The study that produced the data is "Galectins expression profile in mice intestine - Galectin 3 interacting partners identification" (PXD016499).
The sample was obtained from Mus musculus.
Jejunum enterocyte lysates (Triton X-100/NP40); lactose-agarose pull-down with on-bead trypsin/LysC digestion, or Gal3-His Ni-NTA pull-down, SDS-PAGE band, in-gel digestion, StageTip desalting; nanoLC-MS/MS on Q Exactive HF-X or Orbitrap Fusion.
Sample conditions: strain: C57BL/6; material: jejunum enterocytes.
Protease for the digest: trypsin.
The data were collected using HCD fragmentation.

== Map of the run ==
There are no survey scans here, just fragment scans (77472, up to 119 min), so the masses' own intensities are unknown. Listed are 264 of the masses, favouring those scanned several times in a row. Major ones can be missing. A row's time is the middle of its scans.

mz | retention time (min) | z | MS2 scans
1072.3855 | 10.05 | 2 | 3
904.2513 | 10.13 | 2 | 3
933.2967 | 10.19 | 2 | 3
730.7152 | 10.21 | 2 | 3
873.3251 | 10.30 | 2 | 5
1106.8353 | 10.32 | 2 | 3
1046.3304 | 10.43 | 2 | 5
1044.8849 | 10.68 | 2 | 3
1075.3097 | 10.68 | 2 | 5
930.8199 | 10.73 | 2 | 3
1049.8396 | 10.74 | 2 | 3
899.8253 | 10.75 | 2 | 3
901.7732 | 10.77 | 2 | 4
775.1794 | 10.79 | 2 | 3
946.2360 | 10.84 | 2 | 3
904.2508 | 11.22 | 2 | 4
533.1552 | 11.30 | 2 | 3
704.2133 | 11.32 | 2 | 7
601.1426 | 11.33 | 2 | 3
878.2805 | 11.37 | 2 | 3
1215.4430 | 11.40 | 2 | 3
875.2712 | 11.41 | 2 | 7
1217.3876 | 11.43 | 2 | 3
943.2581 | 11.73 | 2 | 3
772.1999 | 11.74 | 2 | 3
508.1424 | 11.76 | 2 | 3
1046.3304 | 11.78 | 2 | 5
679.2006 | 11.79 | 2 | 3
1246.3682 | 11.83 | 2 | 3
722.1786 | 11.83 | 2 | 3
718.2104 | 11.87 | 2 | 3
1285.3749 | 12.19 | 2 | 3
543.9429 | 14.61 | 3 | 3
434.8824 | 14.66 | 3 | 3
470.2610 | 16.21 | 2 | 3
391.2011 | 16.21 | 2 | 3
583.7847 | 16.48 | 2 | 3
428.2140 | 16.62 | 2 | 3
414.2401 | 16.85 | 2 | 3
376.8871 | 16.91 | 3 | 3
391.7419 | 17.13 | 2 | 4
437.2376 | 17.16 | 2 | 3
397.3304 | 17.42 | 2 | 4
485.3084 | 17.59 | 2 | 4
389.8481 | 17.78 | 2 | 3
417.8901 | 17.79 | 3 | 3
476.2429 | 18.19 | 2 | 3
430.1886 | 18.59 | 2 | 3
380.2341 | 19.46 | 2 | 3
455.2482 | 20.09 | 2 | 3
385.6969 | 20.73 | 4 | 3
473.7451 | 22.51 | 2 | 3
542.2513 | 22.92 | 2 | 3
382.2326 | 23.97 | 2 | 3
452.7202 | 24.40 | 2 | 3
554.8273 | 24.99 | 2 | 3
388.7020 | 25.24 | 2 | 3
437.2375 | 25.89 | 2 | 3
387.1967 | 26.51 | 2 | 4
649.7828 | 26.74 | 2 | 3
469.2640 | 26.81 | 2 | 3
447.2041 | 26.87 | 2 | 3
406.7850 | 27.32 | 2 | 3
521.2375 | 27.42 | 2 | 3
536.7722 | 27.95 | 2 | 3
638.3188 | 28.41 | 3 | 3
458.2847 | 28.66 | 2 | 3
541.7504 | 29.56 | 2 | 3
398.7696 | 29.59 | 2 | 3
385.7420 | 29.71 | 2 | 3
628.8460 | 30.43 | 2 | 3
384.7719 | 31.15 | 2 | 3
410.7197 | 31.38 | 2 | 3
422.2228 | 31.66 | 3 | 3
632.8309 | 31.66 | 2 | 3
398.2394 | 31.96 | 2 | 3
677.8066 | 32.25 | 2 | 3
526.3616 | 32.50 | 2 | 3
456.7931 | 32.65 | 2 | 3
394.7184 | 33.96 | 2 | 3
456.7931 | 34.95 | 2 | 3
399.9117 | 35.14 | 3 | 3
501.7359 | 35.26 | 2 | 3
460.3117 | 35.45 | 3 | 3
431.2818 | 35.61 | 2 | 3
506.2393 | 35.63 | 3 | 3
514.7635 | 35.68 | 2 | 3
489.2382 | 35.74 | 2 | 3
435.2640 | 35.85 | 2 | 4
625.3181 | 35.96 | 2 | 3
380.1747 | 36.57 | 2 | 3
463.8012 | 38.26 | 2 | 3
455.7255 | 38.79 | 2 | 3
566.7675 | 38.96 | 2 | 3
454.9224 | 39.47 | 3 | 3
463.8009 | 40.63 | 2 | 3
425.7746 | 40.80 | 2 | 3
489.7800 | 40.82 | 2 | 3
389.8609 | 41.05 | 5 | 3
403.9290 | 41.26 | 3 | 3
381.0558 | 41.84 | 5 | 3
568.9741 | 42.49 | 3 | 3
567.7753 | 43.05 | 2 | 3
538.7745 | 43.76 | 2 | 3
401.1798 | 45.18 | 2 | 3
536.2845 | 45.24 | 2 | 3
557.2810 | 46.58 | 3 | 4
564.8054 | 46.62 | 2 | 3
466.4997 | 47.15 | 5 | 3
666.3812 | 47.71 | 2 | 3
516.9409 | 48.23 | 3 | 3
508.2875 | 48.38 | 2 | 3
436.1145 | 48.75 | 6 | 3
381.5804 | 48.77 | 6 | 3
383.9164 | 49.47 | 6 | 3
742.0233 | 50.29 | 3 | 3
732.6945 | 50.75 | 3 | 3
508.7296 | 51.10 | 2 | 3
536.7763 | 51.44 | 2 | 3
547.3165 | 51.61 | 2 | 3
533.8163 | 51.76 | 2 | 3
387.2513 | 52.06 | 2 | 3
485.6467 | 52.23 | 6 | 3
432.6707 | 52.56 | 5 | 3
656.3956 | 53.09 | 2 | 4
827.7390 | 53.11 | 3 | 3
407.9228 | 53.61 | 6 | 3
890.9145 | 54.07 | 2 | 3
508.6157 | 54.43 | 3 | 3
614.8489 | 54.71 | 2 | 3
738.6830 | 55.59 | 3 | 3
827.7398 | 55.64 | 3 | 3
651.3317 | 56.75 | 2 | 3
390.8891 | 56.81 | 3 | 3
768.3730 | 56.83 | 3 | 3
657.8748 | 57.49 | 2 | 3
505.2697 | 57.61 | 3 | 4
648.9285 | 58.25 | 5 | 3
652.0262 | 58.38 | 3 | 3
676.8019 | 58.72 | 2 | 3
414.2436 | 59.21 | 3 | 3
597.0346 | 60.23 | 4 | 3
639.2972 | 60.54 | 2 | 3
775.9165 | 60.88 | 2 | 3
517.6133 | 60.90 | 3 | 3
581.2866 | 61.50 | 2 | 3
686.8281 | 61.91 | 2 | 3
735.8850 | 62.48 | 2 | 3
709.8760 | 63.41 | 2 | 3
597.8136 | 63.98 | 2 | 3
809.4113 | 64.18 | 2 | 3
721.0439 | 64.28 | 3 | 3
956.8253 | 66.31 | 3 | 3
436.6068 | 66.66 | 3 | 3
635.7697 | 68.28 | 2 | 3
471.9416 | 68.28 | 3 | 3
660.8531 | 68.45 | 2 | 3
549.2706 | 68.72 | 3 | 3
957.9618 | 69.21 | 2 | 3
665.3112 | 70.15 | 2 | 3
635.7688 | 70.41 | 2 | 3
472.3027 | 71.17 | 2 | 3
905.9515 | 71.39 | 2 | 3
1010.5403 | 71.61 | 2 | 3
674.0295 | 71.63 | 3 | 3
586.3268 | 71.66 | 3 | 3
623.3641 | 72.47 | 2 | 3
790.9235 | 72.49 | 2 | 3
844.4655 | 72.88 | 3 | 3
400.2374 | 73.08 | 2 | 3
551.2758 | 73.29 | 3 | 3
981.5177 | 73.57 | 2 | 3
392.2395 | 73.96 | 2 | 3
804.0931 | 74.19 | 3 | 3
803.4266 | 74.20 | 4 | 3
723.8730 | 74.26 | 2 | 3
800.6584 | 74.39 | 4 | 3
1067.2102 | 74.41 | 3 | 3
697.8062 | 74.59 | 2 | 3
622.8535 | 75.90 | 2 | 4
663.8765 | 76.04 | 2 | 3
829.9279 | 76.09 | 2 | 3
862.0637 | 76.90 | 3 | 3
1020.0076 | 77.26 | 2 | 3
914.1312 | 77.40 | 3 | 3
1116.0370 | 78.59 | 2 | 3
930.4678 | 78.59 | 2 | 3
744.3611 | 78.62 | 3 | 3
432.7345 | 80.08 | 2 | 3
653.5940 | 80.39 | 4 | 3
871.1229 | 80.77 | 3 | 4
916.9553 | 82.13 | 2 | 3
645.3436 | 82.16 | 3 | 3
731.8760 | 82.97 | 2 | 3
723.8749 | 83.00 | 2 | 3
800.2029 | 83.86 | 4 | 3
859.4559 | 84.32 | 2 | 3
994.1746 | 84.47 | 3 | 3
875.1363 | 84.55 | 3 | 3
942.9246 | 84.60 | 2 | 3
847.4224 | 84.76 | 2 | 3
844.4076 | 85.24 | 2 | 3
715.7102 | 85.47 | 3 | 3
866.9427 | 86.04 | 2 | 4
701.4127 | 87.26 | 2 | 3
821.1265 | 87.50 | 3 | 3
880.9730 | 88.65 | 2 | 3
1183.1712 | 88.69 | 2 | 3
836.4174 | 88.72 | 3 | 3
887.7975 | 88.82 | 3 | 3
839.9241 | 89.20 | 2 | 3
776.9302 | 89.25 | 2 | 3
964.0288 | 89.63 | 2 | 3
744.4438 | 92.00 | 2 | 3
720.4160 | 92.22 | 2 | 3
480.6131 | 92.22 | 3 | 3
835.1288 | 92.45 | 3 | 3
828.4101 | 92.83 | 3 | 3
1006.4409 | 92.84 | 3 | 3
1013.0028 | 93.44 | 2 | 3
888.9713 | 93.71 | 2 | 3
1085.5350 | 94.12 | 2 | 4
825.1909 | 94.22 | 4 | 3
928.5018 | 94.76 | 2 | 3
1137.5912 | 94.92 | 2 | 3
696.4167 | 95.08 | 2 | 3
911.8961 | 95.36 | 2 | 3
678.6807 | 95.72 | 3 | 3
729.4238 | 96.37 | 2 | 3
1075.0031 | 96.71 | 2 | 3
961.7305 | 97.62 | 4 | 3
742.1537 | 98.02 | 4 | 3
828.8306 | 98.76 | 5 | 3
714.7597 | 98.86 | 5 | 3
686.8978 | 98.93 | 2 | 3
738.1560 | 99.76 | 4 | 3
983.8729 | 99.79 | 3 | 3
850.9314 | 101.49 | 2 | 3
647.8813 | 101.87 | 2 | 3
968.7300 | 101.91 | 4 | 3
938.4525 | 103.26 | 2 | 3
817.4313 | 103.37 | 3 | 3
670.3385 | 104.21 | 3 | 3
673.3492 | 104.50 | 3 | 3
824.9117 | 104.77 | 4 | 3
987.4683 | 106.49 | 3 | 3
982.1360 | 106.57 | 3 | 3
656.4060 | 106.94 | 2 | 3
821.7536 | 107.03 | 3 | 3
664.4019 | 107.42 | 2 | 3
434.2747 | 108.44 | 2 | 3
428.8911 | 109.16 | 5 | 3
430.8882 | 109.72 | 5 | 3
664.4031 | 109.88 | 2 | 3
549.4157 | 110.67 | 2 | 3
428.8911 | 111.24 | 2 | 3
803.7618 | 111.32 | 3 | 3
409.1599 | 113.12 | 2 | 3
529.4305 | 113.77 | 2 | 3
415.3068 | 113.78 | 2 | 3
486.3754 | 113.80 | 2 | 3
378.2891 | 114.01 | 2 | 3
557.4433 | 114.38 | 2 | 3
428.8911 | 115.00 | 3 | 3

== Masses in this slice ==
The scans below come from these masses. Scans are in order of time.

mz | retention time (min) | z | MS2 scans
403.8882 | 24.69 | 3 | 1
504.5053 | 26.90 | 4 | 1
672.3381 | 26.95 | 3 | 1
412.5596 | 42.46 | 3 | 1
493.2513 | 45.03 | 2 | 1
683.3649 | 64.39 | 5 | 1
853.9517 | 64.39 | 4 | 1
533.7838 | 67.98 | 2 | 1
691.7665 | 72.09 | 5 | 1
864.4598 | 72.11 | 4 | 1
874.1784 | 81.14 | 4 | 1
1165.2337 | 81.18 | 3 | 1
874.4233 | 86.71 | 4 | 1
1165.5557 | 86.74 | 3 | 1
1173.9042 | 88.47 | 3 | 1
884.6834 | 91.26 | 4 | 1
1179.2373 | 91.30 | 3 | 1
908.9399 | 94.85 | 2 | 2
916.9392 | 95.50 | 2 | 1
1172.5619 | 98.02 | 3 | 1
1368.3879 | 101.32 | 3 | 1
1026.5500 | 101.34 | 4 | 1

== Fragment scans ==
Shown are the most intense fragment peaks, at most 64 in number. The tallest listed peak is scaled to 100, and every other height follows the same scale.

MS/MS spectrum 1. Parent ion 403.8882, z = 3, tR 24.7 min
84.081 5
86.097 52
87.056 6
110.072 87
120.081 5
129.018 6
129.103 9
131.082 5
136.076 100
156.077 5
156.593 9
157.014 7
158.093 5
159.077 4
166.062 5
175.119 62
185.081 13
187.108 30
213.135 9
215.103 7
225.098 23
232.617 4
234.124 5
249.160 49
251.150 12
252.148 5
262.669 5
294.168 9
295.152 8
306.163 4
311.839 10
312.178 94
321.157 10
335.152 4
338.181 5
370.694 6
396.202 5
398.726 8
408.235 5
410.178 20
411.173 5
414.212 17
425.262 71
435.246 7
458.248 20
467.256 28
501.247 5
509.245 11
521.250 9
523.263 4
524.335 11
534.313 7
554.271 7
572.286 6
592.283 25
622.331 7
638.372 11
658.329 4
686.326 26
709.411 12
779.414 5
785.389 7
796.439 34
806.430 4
Labelled peaks: 175.119 -> y1 +R; 312.178 -> y2 +H; 156.593 -> y2(2+); 425.262 -> y3 +L; 213.135 -> y3(2+); 524.335 -> y4 +V; 262.669 -> y4(2+); 638.372 -> y5 +N; 709.411 -> y6 +A; 796.439 -> y7 +S; 398.726 -> y7(2+); 467.256 -> y8(2+) +H; 311.839 -> y8(3+); 414.212 -> b3 +YIH; 501.247 -> b4 +S; 572.286 -> b5 +A; 686.326 -> b6 +N; 785.389 -> b7 +V; 158.093 -> y1-NH3; 294.168 -> y2-H2O; 295.152 -> y2-NH3; 408.235 -> y3-NH3; 779.414 -> y7-NH3; 458.248 -> y8-H2O(2+); 396.202 -> b3-H2O; 554.271 -> b5-H2O; 335.152 -> b6-NH3(2+); 249.160 -> a2; 658.329 -> a6; 131.082 -> int SA-CO; 159.077 -> int SA; 225.098 -> int HS; 251.150 -> int IH; 338.181 -> int IHS; 410.178 -> int HSAN; 86.097 -> imm L/I; 87.056 -> imm N; 110.072 -> imm H; 136.076 -> imm Y
Best candidate: YIHSANVLHR
Confidence in the match: secure, 99%
Could also be: none

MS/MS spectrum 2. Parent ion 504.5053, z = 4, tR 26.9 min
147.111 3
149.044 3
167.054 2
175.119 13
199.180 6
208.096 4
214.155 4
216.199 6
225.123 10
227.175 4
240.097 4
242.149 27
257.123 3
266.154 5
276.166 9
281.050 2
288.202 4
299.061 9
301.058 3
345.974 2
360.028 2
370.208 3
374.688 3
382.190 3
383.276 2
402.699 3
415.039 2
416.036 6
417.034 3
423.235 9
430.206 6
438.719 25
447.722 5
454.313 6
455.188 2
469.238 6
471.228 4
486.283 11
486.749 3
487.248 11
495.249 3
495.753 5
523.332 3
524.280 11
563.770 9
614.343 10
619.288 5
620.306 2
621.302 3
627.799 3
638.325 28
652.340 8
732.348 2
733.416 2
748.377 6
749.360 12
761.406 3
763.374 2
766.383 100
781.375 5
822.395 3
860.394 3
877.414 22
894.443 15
Labelled peaks: 175.119 -> y1 +R; 266.154 -> y4(2+) +AER; 402.699 -> y7(2+) +GTD; 471.228 -> y8(2+) +H; 563.770 -> y10(2+) +GQ; 627.799 -> y11(2+) +Q; 620.306 -> y16(3+); 383.276 -> b3 +RLI; 454.313 -> b4 +A; 614.343 -> b5 +C(cam); 761.406 -> b6 +F; 619.288 -> y11-NH3(2+); 733.416 -> a6
Best candidate: RLIAC(cam)FQGQHGTDAERR
Confidence in the match: probable, 90%
Could also be: none

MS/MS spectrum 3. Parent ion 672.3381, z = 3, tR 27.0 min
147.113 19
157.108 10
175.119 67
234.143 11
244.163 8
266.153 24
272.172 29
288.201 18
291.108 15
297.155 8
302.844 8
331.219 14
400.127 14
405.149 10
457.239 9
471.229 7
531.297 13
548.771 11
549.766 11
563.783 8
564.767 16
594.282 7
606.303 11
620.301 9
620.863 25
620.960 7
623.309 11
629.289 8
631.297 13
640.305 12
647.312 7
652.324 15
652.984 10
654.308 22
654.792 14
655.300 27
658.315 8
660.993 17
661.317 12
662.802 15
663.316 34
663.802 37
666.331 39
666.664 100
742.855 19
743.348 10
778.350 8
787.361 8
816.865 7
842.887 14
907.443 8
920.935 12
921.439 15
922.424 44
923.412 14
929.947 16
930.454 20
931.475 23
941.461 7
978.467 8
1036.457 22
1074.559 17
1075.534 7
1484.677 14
Same neutral mass as scan 2, in a different charge state and at about the same time. Recurring here: that scan's y1, y4(2+), y8(2+) and y16(3+).
Labelled peaks: 175.119 -> y1 +R; 331.219 -> y2 +R; 531.297 -> y4 +AE; 266.153 -> y4(2+); 941.461 -> y8; 471.229 -> y8(2+); 816.865 -> y14(2+); 929.947 -> y16(2+) +LI; 620.301 -> y16(3+); 1074.559 -> b9; 606.303 -> b10(2+) +H; 742.855 -> b13(2+) +GTD; 842.887 -> b15(2+) +AE; 920.935 -> b16(2+) +R; 157.108 -> y1-H2O; 629.289 -> y5-NH3; 787.361 -> y7-NH3; 921.439 -> y16-NH3(2+); 666.331 -> prec-H2O(3+); 666.664 -> prec-NH3(3+); 930.454 -> y16(2+) M+1
Best candidate: RLIAC(cam)FQGQHGTDAERR
Confidence in the match: probable, 90%
Could also be: none

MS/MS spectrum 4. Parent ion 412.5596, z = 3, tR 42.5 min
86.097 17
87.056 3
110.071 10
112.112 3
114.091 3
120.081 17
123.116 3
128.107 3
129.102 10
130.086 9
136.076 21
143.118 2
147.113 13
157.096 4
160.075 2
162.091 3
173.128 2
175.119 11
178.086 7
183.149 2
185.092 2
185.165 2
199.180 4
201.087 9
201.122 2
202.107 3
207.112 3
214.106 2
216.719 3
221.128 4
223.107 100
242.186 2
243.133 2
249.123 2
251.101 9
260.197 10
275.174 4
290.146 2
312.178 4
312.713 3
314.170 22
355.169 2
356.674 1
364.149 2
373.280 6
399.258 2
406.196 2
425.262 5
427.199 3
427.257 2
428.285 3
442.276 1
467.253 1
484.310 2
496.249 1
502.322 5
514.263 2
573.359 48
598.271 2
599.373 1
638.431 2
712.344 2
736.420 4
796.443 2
Relative to scan 1, the neutral mass is about 26.01 Da heavier. Shared peaks include that scan's y1, y2, y3, y7 and y8(2+). Shifted by that mass: that scan's b6 to 712.344.
Labelled peaks: 175.119 -> y1 +R; 312.178 -> y2 +H; 425.262 -> y3 +L; 796.443 -> y7; 467.253 -> y8(2+) +H; 712.344 -> b6; 356.674 -> b6(2+); 162.091 -> a1; 275.174 -> a2; 86.097 -> imm L/I; 87.056 -> imm N; 110.071 -> imm H; 136.076 -> imm Y
Best candidate: (+26)-YIHSANVLHR
Confidence in the match: favoured, 65%
Could also be: none

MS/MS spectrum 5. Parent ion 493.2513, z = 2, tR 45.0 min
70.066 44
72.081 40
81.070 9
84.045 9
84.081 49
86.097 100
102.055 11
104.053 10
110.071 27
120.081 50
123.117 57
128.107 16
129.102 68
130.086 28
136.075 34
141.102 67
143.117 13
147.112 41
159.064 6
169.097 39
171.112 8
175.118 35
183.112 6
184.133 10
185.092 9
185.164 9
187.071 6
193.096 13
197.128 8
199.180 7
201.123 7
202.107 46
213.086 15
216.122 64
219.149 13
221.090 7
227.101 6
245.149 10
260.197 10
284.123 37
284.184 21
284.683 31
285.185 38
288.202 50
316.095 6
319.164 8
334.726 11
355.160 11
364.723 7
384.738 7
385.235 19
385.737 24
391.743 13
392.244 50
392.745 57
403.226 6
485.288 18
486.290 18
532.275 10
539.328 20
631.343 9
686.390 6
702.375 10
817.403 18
Labelled peaks: 175.118 -> y1 +R; 288.202 -> y2 +L; 403.226 -> y3 +D; 532.275 -> y4 +E; 631.343 -> y5 +V; 702.375 -> y6 +A; 817.403 -> y7 +D; 169.097 -> b2 +(+26)-AA; 284.123 -> b3 +D; 355.160 -> b4 +A; 70.066 -> a1; 141.102 -> a2; 72.081 -> imm V; 84.045 -> imm E-H2O; 86.097 -> imm L/I; 102.055 -> imm E
Best candidate: (+26)-AADAVEDLR
Confidence in the match: favoured, 80%
Could also be: none

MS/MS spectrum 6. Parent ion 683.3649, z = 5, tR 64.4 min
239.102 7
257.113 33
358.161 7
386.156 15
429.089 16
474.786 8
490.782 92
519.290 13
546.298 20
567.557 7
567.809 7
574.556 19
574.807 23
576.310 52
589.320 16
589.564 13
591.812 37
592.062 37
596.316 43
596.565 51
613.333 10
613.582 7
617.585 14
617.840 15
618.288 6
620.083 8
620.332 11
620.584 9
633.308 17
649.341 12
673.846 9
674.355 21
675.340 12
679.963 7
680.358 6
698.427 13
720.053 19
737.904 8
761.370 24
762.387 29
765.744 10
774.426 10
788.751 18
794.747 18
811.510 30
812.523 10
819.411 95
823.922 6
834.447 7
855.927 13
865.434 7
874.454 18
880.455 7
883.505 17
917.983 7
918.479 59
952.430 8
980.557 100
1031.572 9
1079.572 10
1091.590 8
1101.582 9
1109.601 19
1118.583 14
Labelled peaks: 519.290 -> y5; 576.310 -> y6 +G; 762.387 -> y7 +W; 819.411 -> y8 +G; 918.479 -> y9 +V; 1031.572 -> y10 +I; 1118.583 -> y11 +S; 698.427 -> b6; 811.510 -> b7 +L; 474.786 -> b8(2+) +H; 774.426 -> b14(2+); 649.341 -> b17(3+) +HTC(cam); 1079.572 -> b19(2+) +VL; 720.053 -> b19(3+); 765.744 -> b20(3+) +H; 794.747 -> b21(3+) +S; 1101.582 -> y11-NH3; 855.927 -> y16-H2O(2+); 834.447 -> b15-NH3(2+); 679.963 -> prec-NH3(5+)
Best candidate: LRESIVLHGATLQEHTC(cam)VLHSIVGWGSTVGR
Confidence in the match: probable, 90%
Could also be: none

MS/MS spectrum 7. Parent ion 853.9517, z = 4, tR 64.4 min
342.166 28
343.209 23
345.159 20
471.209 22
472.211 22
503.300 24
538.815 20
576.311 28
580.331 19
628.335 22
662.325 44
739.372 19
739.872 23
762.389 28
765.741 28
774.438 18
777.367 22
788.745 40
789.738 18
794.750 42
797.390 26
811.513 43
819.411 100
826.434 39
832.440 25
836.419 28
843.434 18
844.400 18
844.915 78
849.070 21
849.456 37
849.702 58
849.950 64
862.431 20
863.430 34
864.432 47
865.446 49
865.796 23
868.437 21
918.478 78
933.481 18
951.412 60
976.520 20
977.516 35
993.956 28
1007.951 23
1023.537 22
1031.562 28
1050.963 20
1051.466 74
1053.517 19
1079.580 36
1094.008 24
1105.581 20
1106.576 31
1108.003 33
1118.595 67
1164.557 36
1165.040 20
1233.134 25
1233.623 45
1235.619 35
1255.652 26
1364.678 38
The same neutral mass as scan 6, at another charge and at about the same time. The peaks in common include that scan's b20(3+), b21(3+), y6, y7, y8, y9, y10 and y11.
Labelled peaks: 576.311 -> y6; 762.389 -> y7 +W; 819.411 -> y8 +G; 918.478 -> y9 +V; 1031.562 -> y10 +I; 1118.595 -> y11 +S; 1255.652 -> y12 +H; 628.335 -> y12(2+); 933.481 -> y17(2+); 1233.134 -> y23(2+); 976.520 -> y27(3+); 811.513 -> b7; 503.300 -> b9(2+) +HG; 538.815 -> b10(2+) +A; 774.438 -> b14(2+); 1079.580 -> b19(2+); 765.741 -> b20(3+) +H; 794.750 -> b21(3+) +S; 832.440 -> b22(3+) +I; 1053.517 -> y19-NH3(2+); 580.331 -> b11-H2O(2+); 849.456 -> prec-H2O(4+); 849.702 -> prec-NH3(4+); 849.950 -> prec-NH3(4+) M+1
Best candidate: LRESIVLHGATLQEHTC(cam)VLHSIVGWGSTVGR
Confidence in the match: probable, 90%
Could also be: none

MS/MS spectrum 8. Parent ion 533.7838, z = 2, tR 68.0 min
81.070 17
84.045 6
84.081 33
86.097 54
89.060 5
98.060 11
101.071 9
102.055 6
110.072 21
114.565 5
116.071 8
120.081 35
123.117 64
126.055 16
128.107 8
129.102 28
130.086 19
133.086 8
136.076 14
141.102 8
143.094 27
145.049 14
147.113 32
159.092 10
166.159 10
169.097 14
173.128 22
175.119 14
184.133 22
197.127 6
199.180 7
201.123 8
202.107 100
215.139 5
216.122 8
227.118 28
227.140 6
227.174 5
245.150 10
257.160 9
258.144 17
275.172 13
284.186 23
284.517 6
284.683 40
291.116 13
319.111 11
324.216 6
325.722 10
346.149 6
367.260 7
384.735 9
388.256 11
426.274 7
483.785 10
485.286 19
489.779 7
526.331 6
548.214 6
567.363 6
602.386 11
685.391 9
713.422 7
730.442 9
Labelled peaks: 147.113 -> y1 +K; 275.172 -> y2 +Q; 388.256 -> y3 +I; 602.386 -> y5 +TL; 730.442 -> y6 +Q; 129.102 -> y1-H2O; 130.086 -> y1-NH3; 257.160 -> y2-H2O; 258.144 -> y2-NH3; 713.422 -> y6-NH3; 319.111 -> b2-H2O; 548.214 -> b4-H2O; 84.045 -> imm Q-NH3; 84.081 -> imm K-NH3; 86.097 -> imm L/I; 101.071 -> imm Q; 120.081 -> imm F
Best candidate: (ac)-M(ox)FQTLIQK
Confidence in the match: secure, 99%
Could also be: none

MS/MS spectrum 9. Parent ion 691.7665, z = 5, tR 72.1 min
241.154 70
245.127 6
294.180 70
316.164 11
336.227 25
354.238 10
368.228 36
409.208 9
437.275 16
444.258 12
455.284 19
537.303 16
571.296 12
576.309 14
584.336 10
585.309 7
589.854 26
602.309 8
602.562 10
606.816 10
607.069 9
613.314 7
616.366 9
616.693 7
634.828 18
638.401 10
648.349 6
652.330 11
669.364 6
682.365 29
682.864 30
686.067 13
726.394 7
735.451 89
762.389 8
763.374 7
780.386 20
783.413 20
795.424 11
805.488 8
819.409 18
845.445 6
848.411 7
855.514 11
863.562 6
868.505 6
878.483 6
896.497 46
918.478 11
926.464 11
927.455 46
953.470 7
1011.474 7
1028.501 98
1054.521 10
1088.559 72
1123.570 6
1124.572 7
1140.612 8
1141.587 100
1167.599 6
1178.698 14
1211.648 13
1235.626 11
Labelled peaks: none
Best candidate: unknown

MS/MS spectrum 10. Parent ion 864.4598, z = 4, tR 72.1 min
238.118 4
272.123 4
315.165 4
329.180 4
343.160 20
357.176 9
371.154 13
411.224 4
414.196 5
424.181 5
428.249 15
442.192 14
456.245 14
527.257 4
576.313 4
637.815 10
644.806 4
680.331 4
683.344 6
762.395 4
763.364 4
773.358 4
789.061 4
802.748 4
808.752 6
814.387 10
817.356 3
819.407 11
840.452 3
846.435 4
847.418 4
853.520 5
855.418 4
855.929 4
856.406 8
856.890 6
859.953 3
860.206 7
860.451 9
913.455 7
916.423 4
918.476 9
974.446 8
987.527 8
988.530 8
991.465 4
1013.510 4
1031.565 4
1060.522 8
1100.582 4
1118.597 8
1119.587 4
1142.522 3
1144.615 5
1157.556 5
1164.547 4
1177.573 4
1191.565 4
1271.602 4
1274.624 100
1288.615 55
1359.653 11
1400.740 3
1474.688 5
Labelled peaks: none
Best candidate: unassigned

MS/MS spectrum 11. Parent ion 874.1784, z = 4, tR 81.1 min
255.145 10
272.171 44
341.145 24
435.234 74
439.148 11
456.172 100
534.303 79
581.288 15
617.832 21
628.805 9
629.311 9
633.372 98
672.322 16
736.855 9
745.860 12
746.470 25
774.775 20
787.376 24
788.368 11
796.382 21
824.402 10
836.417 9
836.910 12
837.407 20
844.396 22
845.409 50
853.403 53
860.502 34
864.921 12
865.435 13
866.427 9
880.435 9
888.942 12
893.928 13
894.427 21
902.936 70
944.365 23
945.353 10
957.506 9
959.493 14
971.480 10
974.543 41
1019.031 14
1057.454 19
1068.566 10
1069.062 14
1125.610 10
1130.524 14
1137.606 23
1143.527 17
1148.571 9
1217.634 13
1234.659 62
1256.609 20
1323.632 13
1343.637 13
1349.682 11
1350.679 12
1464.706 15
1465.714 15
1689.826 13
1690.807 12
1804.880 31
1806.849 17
Labelled peaks: 272.171 -> y2 +PR; 435.234 -> y3 +Y; 534.303 -> y4 +V; 633.372 -> y5 +V; 860.502 -> y7 +NL; 974.543 -> y8 +N; 1137.606 -> y9 +Y; 1234.659 -> y10 +P; 617.832 -> y10(2+); 1349.682 -> y11 +D; 1464.706 -> y12 +D; 1689.826 -> y14 +PQ; 845.409 -> y14(2+); 1690.807 -> y29(2+); 581.288 -> b5; 824.402 -> b7 +KD; 971.480 -> b8 +F; 1143.527 -> b10 +GD; 1256.609 -> b11 +L; 628.805 -> b11(2+); 1343.637 -> b12 +S; 672.322 -> b12(2+); 745.860 -> b13(2+) +F; 796.382 -> b14(2+) +T; 853.403 -> b15(2+) +N; 1804.880 -> b16 +V; 902.936 -> b16(2+); 1130.524 -> b20(2+); 255.145 -> y2-NH3; 957.506 -> y8-NH3; 1217.634 -> y10-NH3; 788.368 -> y13-NH3(2+); 836.417 -> y14-H2O(2+); 836.910 -> y14-NH3(2+); 736.855 -> b13-H2O(2+); 787.376 -> b14-H2O(2+); 844.396 -> b15-H2O(2+); 893.928 -> b16-H2O(2+); 894.427 -> b16-NH3(2+); 341.145 -> int PQD; 456.172 -> int PQDD; 629.311 -> b11(2+) M+1; 837.407 -> y14-NH3(2+) M+1; 1350.679 -> y11 M+1; 1465.714 -> y12 M+1
Best candidate: LGC(cam)HLKDFGDLSFTNVPQDDPYNNLVVYPR
Confidence in the match: secure, 99%
Could also be: none

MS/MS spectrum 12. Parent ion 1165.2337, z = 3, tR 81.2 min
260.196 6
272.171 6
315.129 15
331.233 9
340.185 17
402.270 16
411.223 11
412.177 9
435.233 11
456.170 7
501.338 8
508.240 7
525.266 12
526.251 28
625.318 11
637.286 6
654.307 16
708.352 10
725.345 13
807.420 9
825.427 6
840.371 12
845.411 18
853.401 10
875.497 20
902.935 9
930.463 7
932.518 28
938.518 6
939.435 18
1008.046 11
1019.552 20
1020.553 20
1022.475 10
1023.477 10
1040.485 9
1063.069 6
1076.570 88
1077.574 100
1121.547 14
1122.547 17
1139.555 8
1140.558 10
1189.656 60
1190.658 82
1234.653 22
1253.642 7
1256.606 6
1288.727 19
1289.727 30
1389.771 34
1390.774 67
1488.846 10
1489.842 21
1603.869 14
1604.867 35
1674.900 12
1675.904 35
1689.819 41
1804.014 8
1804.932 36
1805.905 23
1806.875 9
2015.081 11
The same neutral mass as scan 11, in a different charge state and at about the same time. Shared peaks include scan 11's b11, b15(2+), b16(2+), y2, y3, y10, y14 and y14(2+).
Labelled peaks: 272.171 -> y2 +PR; 435.233 -> y3 +Y; 1234.653 -> y10; 1689.819 -> y14; 845.411 -> y14(2+); 1256.606 -> b11; 853.401 -> b15(2+); 902.935 -> b16(2+) +V
Best candidate: LGC(cam)HLKDFGDLSFTNVPQDDPYNNLVVYPR
Confidence in the match: uncertain, 60%
Could also be: none

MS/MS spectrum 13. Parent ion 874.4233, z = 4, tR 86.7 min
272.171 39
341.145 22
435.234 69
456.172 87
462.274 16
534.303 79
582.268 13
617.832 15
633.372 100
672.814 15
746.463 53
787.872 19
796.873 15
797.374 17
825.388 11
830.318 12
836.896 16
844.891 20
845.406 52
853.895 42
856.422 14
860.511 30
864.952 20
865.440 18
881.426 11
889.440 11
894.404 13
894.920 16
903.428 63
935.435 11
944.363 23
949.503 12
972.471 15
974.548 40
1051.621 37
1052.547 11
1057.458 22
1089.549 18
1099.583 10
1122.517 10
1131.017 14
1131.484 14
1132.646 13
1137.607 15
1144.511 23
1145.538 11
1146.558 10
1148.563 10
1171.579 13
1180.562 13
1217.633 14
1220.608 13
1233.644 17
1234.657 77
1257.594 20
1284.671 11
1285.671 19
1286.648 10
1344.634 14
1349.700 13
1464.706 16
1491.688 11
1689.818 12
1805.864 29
Labelled peaks: none
Best candidate: unidentified

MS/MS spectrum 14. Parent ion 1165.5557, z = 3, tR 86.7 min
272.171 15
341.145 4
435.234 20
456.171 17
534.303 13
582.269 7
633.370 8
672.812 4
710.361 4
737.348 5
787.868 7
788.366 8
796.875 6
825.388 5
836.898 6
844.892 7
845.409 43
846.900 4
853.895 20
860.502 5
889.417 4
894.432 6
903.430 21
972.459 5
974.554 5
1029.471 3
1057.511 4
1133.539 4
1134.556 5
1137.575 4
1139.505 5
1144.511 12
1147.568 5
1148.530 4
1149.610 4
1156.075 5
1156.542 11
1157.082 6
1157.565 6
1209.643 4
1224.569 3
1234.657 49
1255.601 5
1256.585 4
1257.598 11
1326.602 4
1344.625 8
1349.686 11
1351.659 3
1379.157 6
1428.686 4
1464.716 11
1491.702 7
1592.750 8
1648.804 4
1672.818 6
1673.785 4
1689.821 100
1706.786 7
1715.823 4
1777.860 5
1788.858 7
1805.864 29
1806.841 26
Labelled peaks: none
Best candidate: unassigned

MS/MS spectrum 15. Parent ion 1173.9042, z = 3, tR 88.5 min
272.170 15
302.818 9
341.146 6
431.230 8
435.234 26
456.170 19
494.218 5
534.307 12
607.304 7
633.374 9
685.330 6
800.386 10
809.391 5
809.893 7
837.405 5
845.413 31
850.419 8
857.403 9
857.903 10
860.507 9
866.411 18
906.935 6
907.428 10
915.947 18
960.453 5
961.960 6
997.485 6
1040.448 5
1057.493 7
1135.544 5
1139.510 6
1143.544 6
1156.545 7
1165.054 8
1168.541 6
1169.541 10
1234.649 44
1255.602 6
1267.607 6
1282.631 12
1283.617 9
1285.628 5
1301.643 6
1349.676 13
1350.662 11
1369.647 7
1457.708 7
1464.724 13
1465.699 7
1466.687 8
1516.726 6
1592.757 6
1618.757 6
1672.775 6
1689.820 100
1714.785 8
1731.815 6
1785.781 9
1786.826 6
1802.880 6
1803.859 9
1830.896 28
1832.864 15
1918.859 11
Relative to scan 11, this peptide measures about 26.01 Da heavier. Shared peaks include that scan's y4, y5, y7, y10, y11, y12, y14 and y14(2+). Moved by the same mass: that scan's b5 to 607.304, b7 to 850.419, b8 to 997.485, b10 to 1169.541, b11 to 1282.631.
Labelled peaks: 272.170 -> y2 +PR; 435.234 -> y3 +Y; 534.307 -> y4 +V; 633.374 -> y5 +V; 860.507 -> y7 +NL; 1234.649 -> y10 +PYN; 1349.676 -> y11 +D; 1464.724 -> y12 +D; 1592.757 -> y13 +Q; 1689.820 -> y14 +P; 845.413 -> y14(2+); 494.218 -> b4; 607.304 -> b5 +L; 850.419 -> b7 +KD; 997.485 -> b8 +F; 1169.541 -> b10 +GD; 1282.631 -> b11 +L; 1369.647 -> b12 +S; 685.330 -> b12(2+); 1516.726 -> b13 +F; 809.391 -> b14(2+) +T; 1731.815 -> b15 +N; 866.411 -> b15(2+); 1830.896 -> b16 +V; 915.947 -> b16(2+); 1143.544 -> b20(2+); 1672.775 -> y14-NH3; 800.386 -> b14-H2O(2+); 1714.785 -> b15-NH3; 857.403 -> b15-H2O(2+); 857.903 -> b15-NH3(2+); 906.935 -> b16-H2O(2+); 907.428 -> b16-NH3(2+); 1802.880 -> a16; 341.146 -> int PQD; 456.170 -> int PQDD; 809.893 -> b14(2+) M+1
Best candidate: (+26)-LGC(cam)HLKDFGDLSFTNVPQDDPYNNLVVYPR
Confidence in the match: favoured, 80%
Could also be: none

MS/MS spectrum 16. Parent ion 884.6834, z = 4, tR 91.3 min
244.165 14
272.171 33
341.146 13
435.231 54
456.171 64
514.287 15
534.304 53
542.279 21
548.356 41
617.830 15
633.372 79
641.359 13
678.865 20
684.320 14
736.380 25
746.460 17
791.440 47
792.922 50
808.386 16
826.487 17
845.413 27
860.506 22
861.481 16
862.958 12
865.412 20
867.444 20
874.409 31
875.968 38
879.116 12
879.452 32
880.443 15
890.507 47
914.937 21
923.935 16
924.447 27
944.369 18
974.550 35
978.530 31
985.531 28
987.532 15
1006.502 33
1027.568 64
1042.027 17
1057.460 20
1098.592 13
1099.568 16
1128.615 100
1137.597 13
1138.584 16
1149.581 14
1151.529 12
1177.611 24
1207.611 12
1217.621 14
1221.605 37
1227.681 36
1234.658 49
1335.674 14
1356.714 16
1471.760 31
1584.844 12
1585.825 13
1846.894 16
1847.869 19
Labelled peaks: none
Best candidate: none found

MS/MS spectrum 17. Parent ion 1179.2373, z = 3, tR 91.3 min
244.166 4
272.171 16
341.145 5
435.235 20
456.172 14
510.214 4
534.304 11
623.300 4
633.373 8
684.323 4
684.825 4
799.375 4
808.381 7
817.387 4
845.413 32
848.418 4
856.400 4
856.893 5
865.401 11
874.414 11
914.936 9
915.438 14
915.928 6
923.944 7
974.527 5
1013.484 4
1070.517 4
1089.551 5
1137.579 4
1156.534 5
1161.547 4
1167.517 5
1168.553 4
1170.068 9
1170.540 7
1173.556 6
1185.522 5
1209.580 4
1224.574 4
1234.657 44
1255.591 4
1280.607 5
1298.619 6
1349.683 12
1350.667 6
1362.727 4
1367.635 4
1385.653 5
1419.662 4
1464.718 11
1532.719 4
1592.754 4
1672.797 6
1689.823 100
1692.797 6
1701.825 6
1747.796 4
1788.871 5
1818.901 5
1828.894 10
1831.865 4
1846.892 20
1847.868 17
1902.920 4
Compared with scan 11, the neutral mass is about 42.01 Da heavier. Shared peaks include scan 11's y4, y5, y8, y10, y11, y12, y14 and y14(2+). Shifted by that mass: that scan's b5 to 623.300, b8 to 1013.484, b10 to 1185.522, b11 to 1298.619, b12 to 1385.653.
Labelled peaks: 272.171 -> y2 +PR; 435.235 -> y3 +Y; 534.304 -> y4 +V; 633.373 -> y5 +V; 974.527 -> y8 +NNL; 1234.657 -> y10 +PY; 1349.683 -> y11 +D; 1464.718 -> y12 +D; 1592.754 -> y13 +Q; 1689.823 -> y14 +P; 845.413 -> y14(2+); 1788.871 -> y15 +V; 1902.920 -> y16 +N; 510.214 -> b4; 623.300 -> b5 +L; 1013.484 -> b8 +KDF; 1070.517 -> b9 +G; 1185.522 -> b10 +D; 1298.619 -> b11 +L; 1385.653 -> b12 +S; 1532.719 -> b13 +F; 817.387 -> b14(2+) +T; 1747.796 -> b15 +N; 874.414 -> b15(2+); 1846.892 -> b16 +V; 923.944 -> b16(2+); 1672.797 -> y14-NH3; 848.418 -> b7-H2O; 1167.517 -> b10-H2O; 1280.607 -> b11-H2O; 1367.635 -> b12-H2O; 684.323 -> b12-H2O(2+); 684.825 -> b12-NH3(2+); 808.381 -> b14-H2O(2+); 865.401 -> b15-H2O(2+); 914.936 -> b16-H2O(2+); 915.438 -> b16-NH3(2+); 1173.556 -> prec-NH3(3+); 341.145 -> int PQD; 456.172 -> int PQDD
Best candidate: (ac)-LGC(cam)HLKDFGDLSFTNVPQDDPYNNLVVYPR
Confidence in the match: probable, 85%
Could also be: none

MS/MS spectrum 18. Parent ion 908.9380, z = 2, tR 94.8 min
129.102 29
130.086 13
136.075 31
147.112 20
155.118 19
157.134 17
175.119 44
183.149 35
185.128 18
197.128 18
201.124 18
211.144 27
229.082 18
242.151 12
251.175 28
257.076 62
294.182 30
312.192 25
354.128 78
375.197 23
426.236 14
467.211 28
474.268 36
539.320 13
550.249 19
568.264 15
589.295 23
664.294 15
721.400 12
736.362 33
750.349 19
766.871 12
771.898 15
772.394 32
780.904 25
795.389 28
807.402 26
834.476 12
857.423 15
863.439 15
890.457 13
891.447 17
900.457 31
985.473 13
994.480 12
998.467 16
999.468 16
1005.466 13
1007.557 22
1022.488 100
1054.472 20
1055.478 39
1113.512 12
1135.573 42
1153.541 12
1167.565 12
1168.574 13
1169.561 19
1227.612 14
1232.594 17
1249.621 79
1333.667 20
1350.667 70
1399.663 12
Labelled peaks: 175.119 -> y1 +R; 375.197 -> y3 +AE; 474.268 -> y4 +V; 589.295 -> y5 +D; 736.362 -> y6 +F; 807.402 -> y7 +A; 1022.488 -> y9 +NT; 1135.573 -> y10 +L; 1249.621 -> y11 +N; 1350.667 -> y12 +T; 780.904 -> y14(2+) +PL; 257.076 -> b2 +(+26)-DD; 354.128 -> b3 +P; 467.211 -> b4 +L; 568.264 -> b5 +T; 795.389 -> b7 +NL; 1005.466 -> y9-NH3; 1232.594 -> y11-NH3; 771.898 -> y14-H2O(2+); 772.394 -> y14-NH3(2+); 550.249 -> b5-H2O; 664.294 -> b6-H2O; 229.082 -> a2; 183.149 -> int PL-CO; 211.144 -> int PL; 294.182 -> int PLT-H2O; 312.192 -> int PLT; 426.236 -> int PLTN; 539.320 -> int PLTNL
Best candidate: (+26)-DDPLTNLNTAFDVAER
Confidence in the match: probable, 90%
Could also be: none

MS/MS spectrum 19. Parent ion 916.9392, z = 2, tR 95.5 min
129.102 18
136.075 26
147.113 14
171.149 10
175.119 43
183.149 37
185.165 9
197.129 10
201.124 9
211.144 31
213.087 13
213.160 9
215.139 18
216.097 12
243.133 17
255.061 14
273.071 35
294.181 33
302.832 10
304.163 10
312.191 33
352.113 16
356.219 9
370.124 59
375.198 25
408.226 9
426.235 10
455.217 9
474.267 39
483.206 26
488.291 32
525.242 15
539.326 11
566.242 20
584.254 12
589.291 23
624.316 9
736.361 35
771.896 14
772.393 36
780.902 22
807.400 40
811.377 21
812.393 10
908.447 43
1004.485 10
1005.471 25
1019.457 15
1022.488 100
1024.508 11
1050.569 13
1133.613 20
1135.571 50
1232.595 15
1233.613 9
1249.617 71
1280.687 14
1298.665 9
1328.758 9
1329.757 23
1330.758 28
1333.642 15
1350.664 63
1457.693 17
Relative to scan 18, this peptide measures about 16.00 Da heavier. Shared peaks include that scan's y5, y6, y7, y9, y10, y11, y12 and y14(2+). Shifted by that mass: that scan's b2 to 273.071, b3 to 370.124, b4 to 483.206, b5 to 584.254, b7 to 811.377.
Labelled peaks: 175.119 -> y1 +R; 304.163 -> y2 +E; 375.198 -> y3 +A; 474.267 -> y4 +V; 589.291 -> y5 +D; 736.361 -> y6 +F; 807.400 -> y7 +A; 908.447 -> y8 +T; 1022.488 -> y9 +N; 1135.571 -> y10 +L; 1249.617 -> y11 +N; 1350.664 -> y12 +T; 780.902 -> y14(2+) +PL; 273.071 -> b2 +(ac)-DD; 370.124 -> b3 +P; 483.206 -> b4 +L; 584.254 -> b5 +T; 811.377 -> b7 +NL; 1004.485 -> y9-H2O; 1005.471 -> y9-NH3; 1232.595 -> y11-NH3; 1333.642 -> y12-NH3; 771.896 -> y14-H2O(2+); 772.393 -> y14-NH3(2+); 255.061 -> b2-H2O; 352.113 -> b3-H2O; 566.242 -> b5-H2O; 183.149 -> int PL-CO; 197.129 -> int LT-H2O; 211.144 -> int PL; 213.087 -> int DP; 215.139 -> int LT; 216.097 -> int TN; 294.181 -> int PLT-H2O; 312.191 -> int PLT; 426.235 -> int PLTN
Best candidate: (ac)-DDPLTNLNTAFDVAER
Confidence in the match: favoured, 75%
Could also be: none

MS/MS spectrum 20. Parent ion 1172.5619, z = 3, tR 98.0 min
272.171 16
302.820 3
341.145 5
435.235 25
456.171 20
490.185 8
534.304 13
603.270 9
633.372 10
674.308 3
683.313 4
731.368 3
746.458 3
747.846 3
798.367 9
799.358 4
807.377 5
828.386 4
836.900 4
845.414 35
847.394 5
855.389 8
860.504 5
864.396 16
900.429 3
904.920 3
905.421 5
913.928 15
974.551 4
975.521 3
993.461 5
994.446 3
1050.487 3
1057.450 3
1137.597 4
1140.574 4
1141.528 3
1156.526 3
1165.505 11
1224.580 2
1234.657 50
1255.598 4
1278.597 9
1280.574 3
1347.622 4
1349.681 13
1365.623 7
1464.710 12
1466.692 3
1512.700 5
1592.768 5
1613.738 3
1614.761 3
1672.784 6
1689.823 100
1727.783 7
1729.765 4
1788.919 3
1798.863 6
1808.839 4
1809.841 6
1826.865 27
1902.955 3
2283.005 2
Labelled peaks: none
Best candidate: no peptide assigned

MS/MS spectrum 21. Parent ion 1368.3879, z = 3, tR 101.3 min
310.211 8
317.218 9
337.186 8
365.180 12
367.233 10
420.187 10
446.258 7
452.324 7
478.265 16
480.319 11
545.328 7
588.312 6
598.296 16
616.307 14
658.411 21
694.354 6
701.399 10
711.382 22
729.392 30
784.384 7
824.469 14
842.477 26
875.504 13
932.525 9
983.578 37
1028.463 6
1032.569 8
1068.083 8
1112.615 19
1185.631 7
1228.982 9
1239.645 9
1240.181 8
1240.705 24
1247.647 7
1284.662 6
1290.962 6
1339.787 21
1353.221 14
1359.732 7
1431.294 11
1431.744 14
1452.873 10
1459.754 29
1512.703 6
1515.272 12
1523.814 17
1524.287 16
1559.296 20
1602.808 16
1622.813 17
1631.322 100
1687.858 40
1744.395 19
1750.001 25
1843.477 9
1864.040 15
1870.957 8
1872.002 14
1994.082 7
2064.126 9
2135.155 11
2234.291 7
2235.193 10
Labelled peaks: 317.218 -> y3 +GIK; 446.258 -> y4 +E; 545.328 -> y5 +V; 658.411 -> y6 +I; 983.578 -> y9 +PID; 1112.615 -> y10 +E; 1240.705 -> y11 +K; 1339.787 -> y12 +V; 1452.873 -> y13 +I; 1750.001 -> y16 +PEA; 875.504 -> y16(2+); 1864.040 -> y17 +N; 932.525 -> y17(2+); 2064.126 -> y19 +AE; 1032.569 -> y19(2+); 2135.155 -> y20 +A; 1068.083 -> y20(2+); 1239.645 -> y23(2+) +EDV; 1353.221 -> y25(2+) +NI; 1459.754 -> y28(2+) +GGV; 1523.814 -> y29(2+) +Q; 1559.296 -> y30(2+) +A; 1602.808 -> y31(2+) +S; 1631.322 -> y32(2+) +G; 1687.858 -> y33(2+) +I; 1744.395 -> y34(2+) +L; 420.187 -> b4; 616.307 -> b6 +PV; 729.392 -> b7 +L; 842.477 -> b8 +I; 1185.631 -> b12; 1515.272 -> y29-NH3(2+); 1622.813 -> y32-NH3(2+); 598.296 -> b6-H2O; 711.382 -> b7-H2O; 824.469 -> b8-H2O; 588.312 -> a6; 701.399 -> a7; 310.211 -> int PVL; 367.233 -> int GPVL; 480.319 -> int PVLIG
Best candidate: SFQGPVLIGSAQGGVNIEDVAAENPEAIVKEPIDIVEGIK
Confidence in the match: secure, 99%
Could also be: none

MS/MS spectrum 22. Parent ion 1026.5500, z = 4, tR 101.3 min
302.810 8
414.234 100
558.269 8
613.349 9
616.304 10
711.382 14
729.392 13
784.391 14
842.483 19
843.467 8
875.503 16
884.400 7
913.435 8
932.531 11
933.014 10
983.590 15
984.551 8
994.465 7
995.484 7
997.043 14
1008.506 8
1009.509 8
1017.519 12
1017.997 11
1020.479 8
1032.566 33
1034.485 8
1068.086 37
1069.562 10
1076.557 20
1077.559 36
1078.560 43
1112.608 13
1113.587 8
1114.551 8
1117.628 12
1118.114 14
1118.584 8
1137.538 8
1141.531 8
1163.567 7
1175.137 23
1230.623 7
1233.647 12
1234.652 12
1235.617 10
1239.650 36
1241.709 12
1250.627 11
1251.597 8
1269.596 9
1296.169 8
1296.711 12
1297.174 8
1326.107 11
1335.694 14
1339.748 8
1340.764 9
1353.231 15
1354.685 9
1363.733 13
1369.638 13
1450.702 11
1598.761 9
Same neutral mass as scan 21, at another charge and at about the same time. Recurring here: scan 21's y9, y10, y16(2+), y17(2+), y19(2+), y20(2+), y23(2+) and y25(2+).
Labelled peaks: 983.590 -> y9; 1112.608 -> y10 +E; 875.503 -> y16(2+); 932.531 -> y17(2+) +N; 997.043 -> y18(2+) +E; 1032.566 -> y19(2+) +A; 1068.086 -> y20(2+) +A; 1117.628 -> y21(2+) +V; 1175.137 -> y22(2+) +D; 1239.650 -> y23(2+) +E; 1296.169 -> y24(2+) +I; 1353.231 -> y25(2+) +N; 616.304 -> b6; 729.392 -> b7 +L; 842.483 -> b8 +I; 1230.623 -> y23-H2O(2+); 711.382 -> b7-H2O
Best candidate: SFQGPVLIGSAQGGVNIEDVAAENPEAIVKEPIDIVEGIK
Confidence in the match: probable, 90%
Could also be: none

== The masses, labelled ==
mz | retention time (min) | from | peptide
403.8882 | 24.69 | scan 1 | YIHSANVLHR
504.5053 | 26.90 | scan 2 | RLIAC(cam)FQGQHGTDAERR
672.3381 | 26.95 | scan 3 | RLIAC(cam)FQGQHGTDAERR
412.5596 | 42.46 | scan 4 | (+26)-YIHSANVLHR (uncertain)
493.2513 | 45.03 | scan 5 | (+26)-AADAVEDLR (uncertain)
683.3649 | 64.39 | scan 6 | LRESIVLHGATLQEHTC(cam)VLHSIVGWGSTVGR
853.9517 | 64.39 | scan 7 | LRESIVLHGATLQEHTC(cam)VLHSIVGWGSTVGR
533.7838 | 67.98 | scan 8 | (ac)-M(ox)FQTLIQK
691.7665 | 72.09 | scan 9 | unlabelled
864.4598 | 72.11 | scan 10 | unlabelled
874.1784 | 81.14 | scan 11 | LGC(cam)HLKDFGDLSFTNVPQDDPYNNLVVYPR
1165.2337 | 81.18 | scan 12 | LGC(cam)HLKDFGDLSFTNVPQDDPYNNLVVYPR (uncertain)
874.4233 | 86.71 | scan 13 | unlabelled
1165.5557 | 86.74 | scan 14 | unlabelled
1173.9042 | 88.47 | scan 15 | (+26)-LGC(cam)HLKDFGDLSFTNVPQDDPYNNLVVYPR (uncertain)
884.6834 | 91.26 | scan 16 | unlabelled
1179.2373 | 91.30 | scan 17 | (ac)-LGC(cam)HLKDFGDLSFTNVPQDDPYNNLVVYPR
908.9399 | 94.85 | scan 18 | (+26)-DDPLTNLNTAFDVAER
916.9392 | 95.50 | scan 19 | (ac)-DDPLTNLNTAFDVAER (uncertain)
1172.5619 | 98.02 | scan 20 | unlabelled
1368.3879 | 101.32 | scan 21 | SFQGPVLIGSAQGGVNIEDVAAENPEAIVKEPIDIVEGIK
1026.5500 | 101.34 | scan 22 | SFQGPVLIGSAQGGVNIEDVAAENPEAIVKEPIDIVEGIK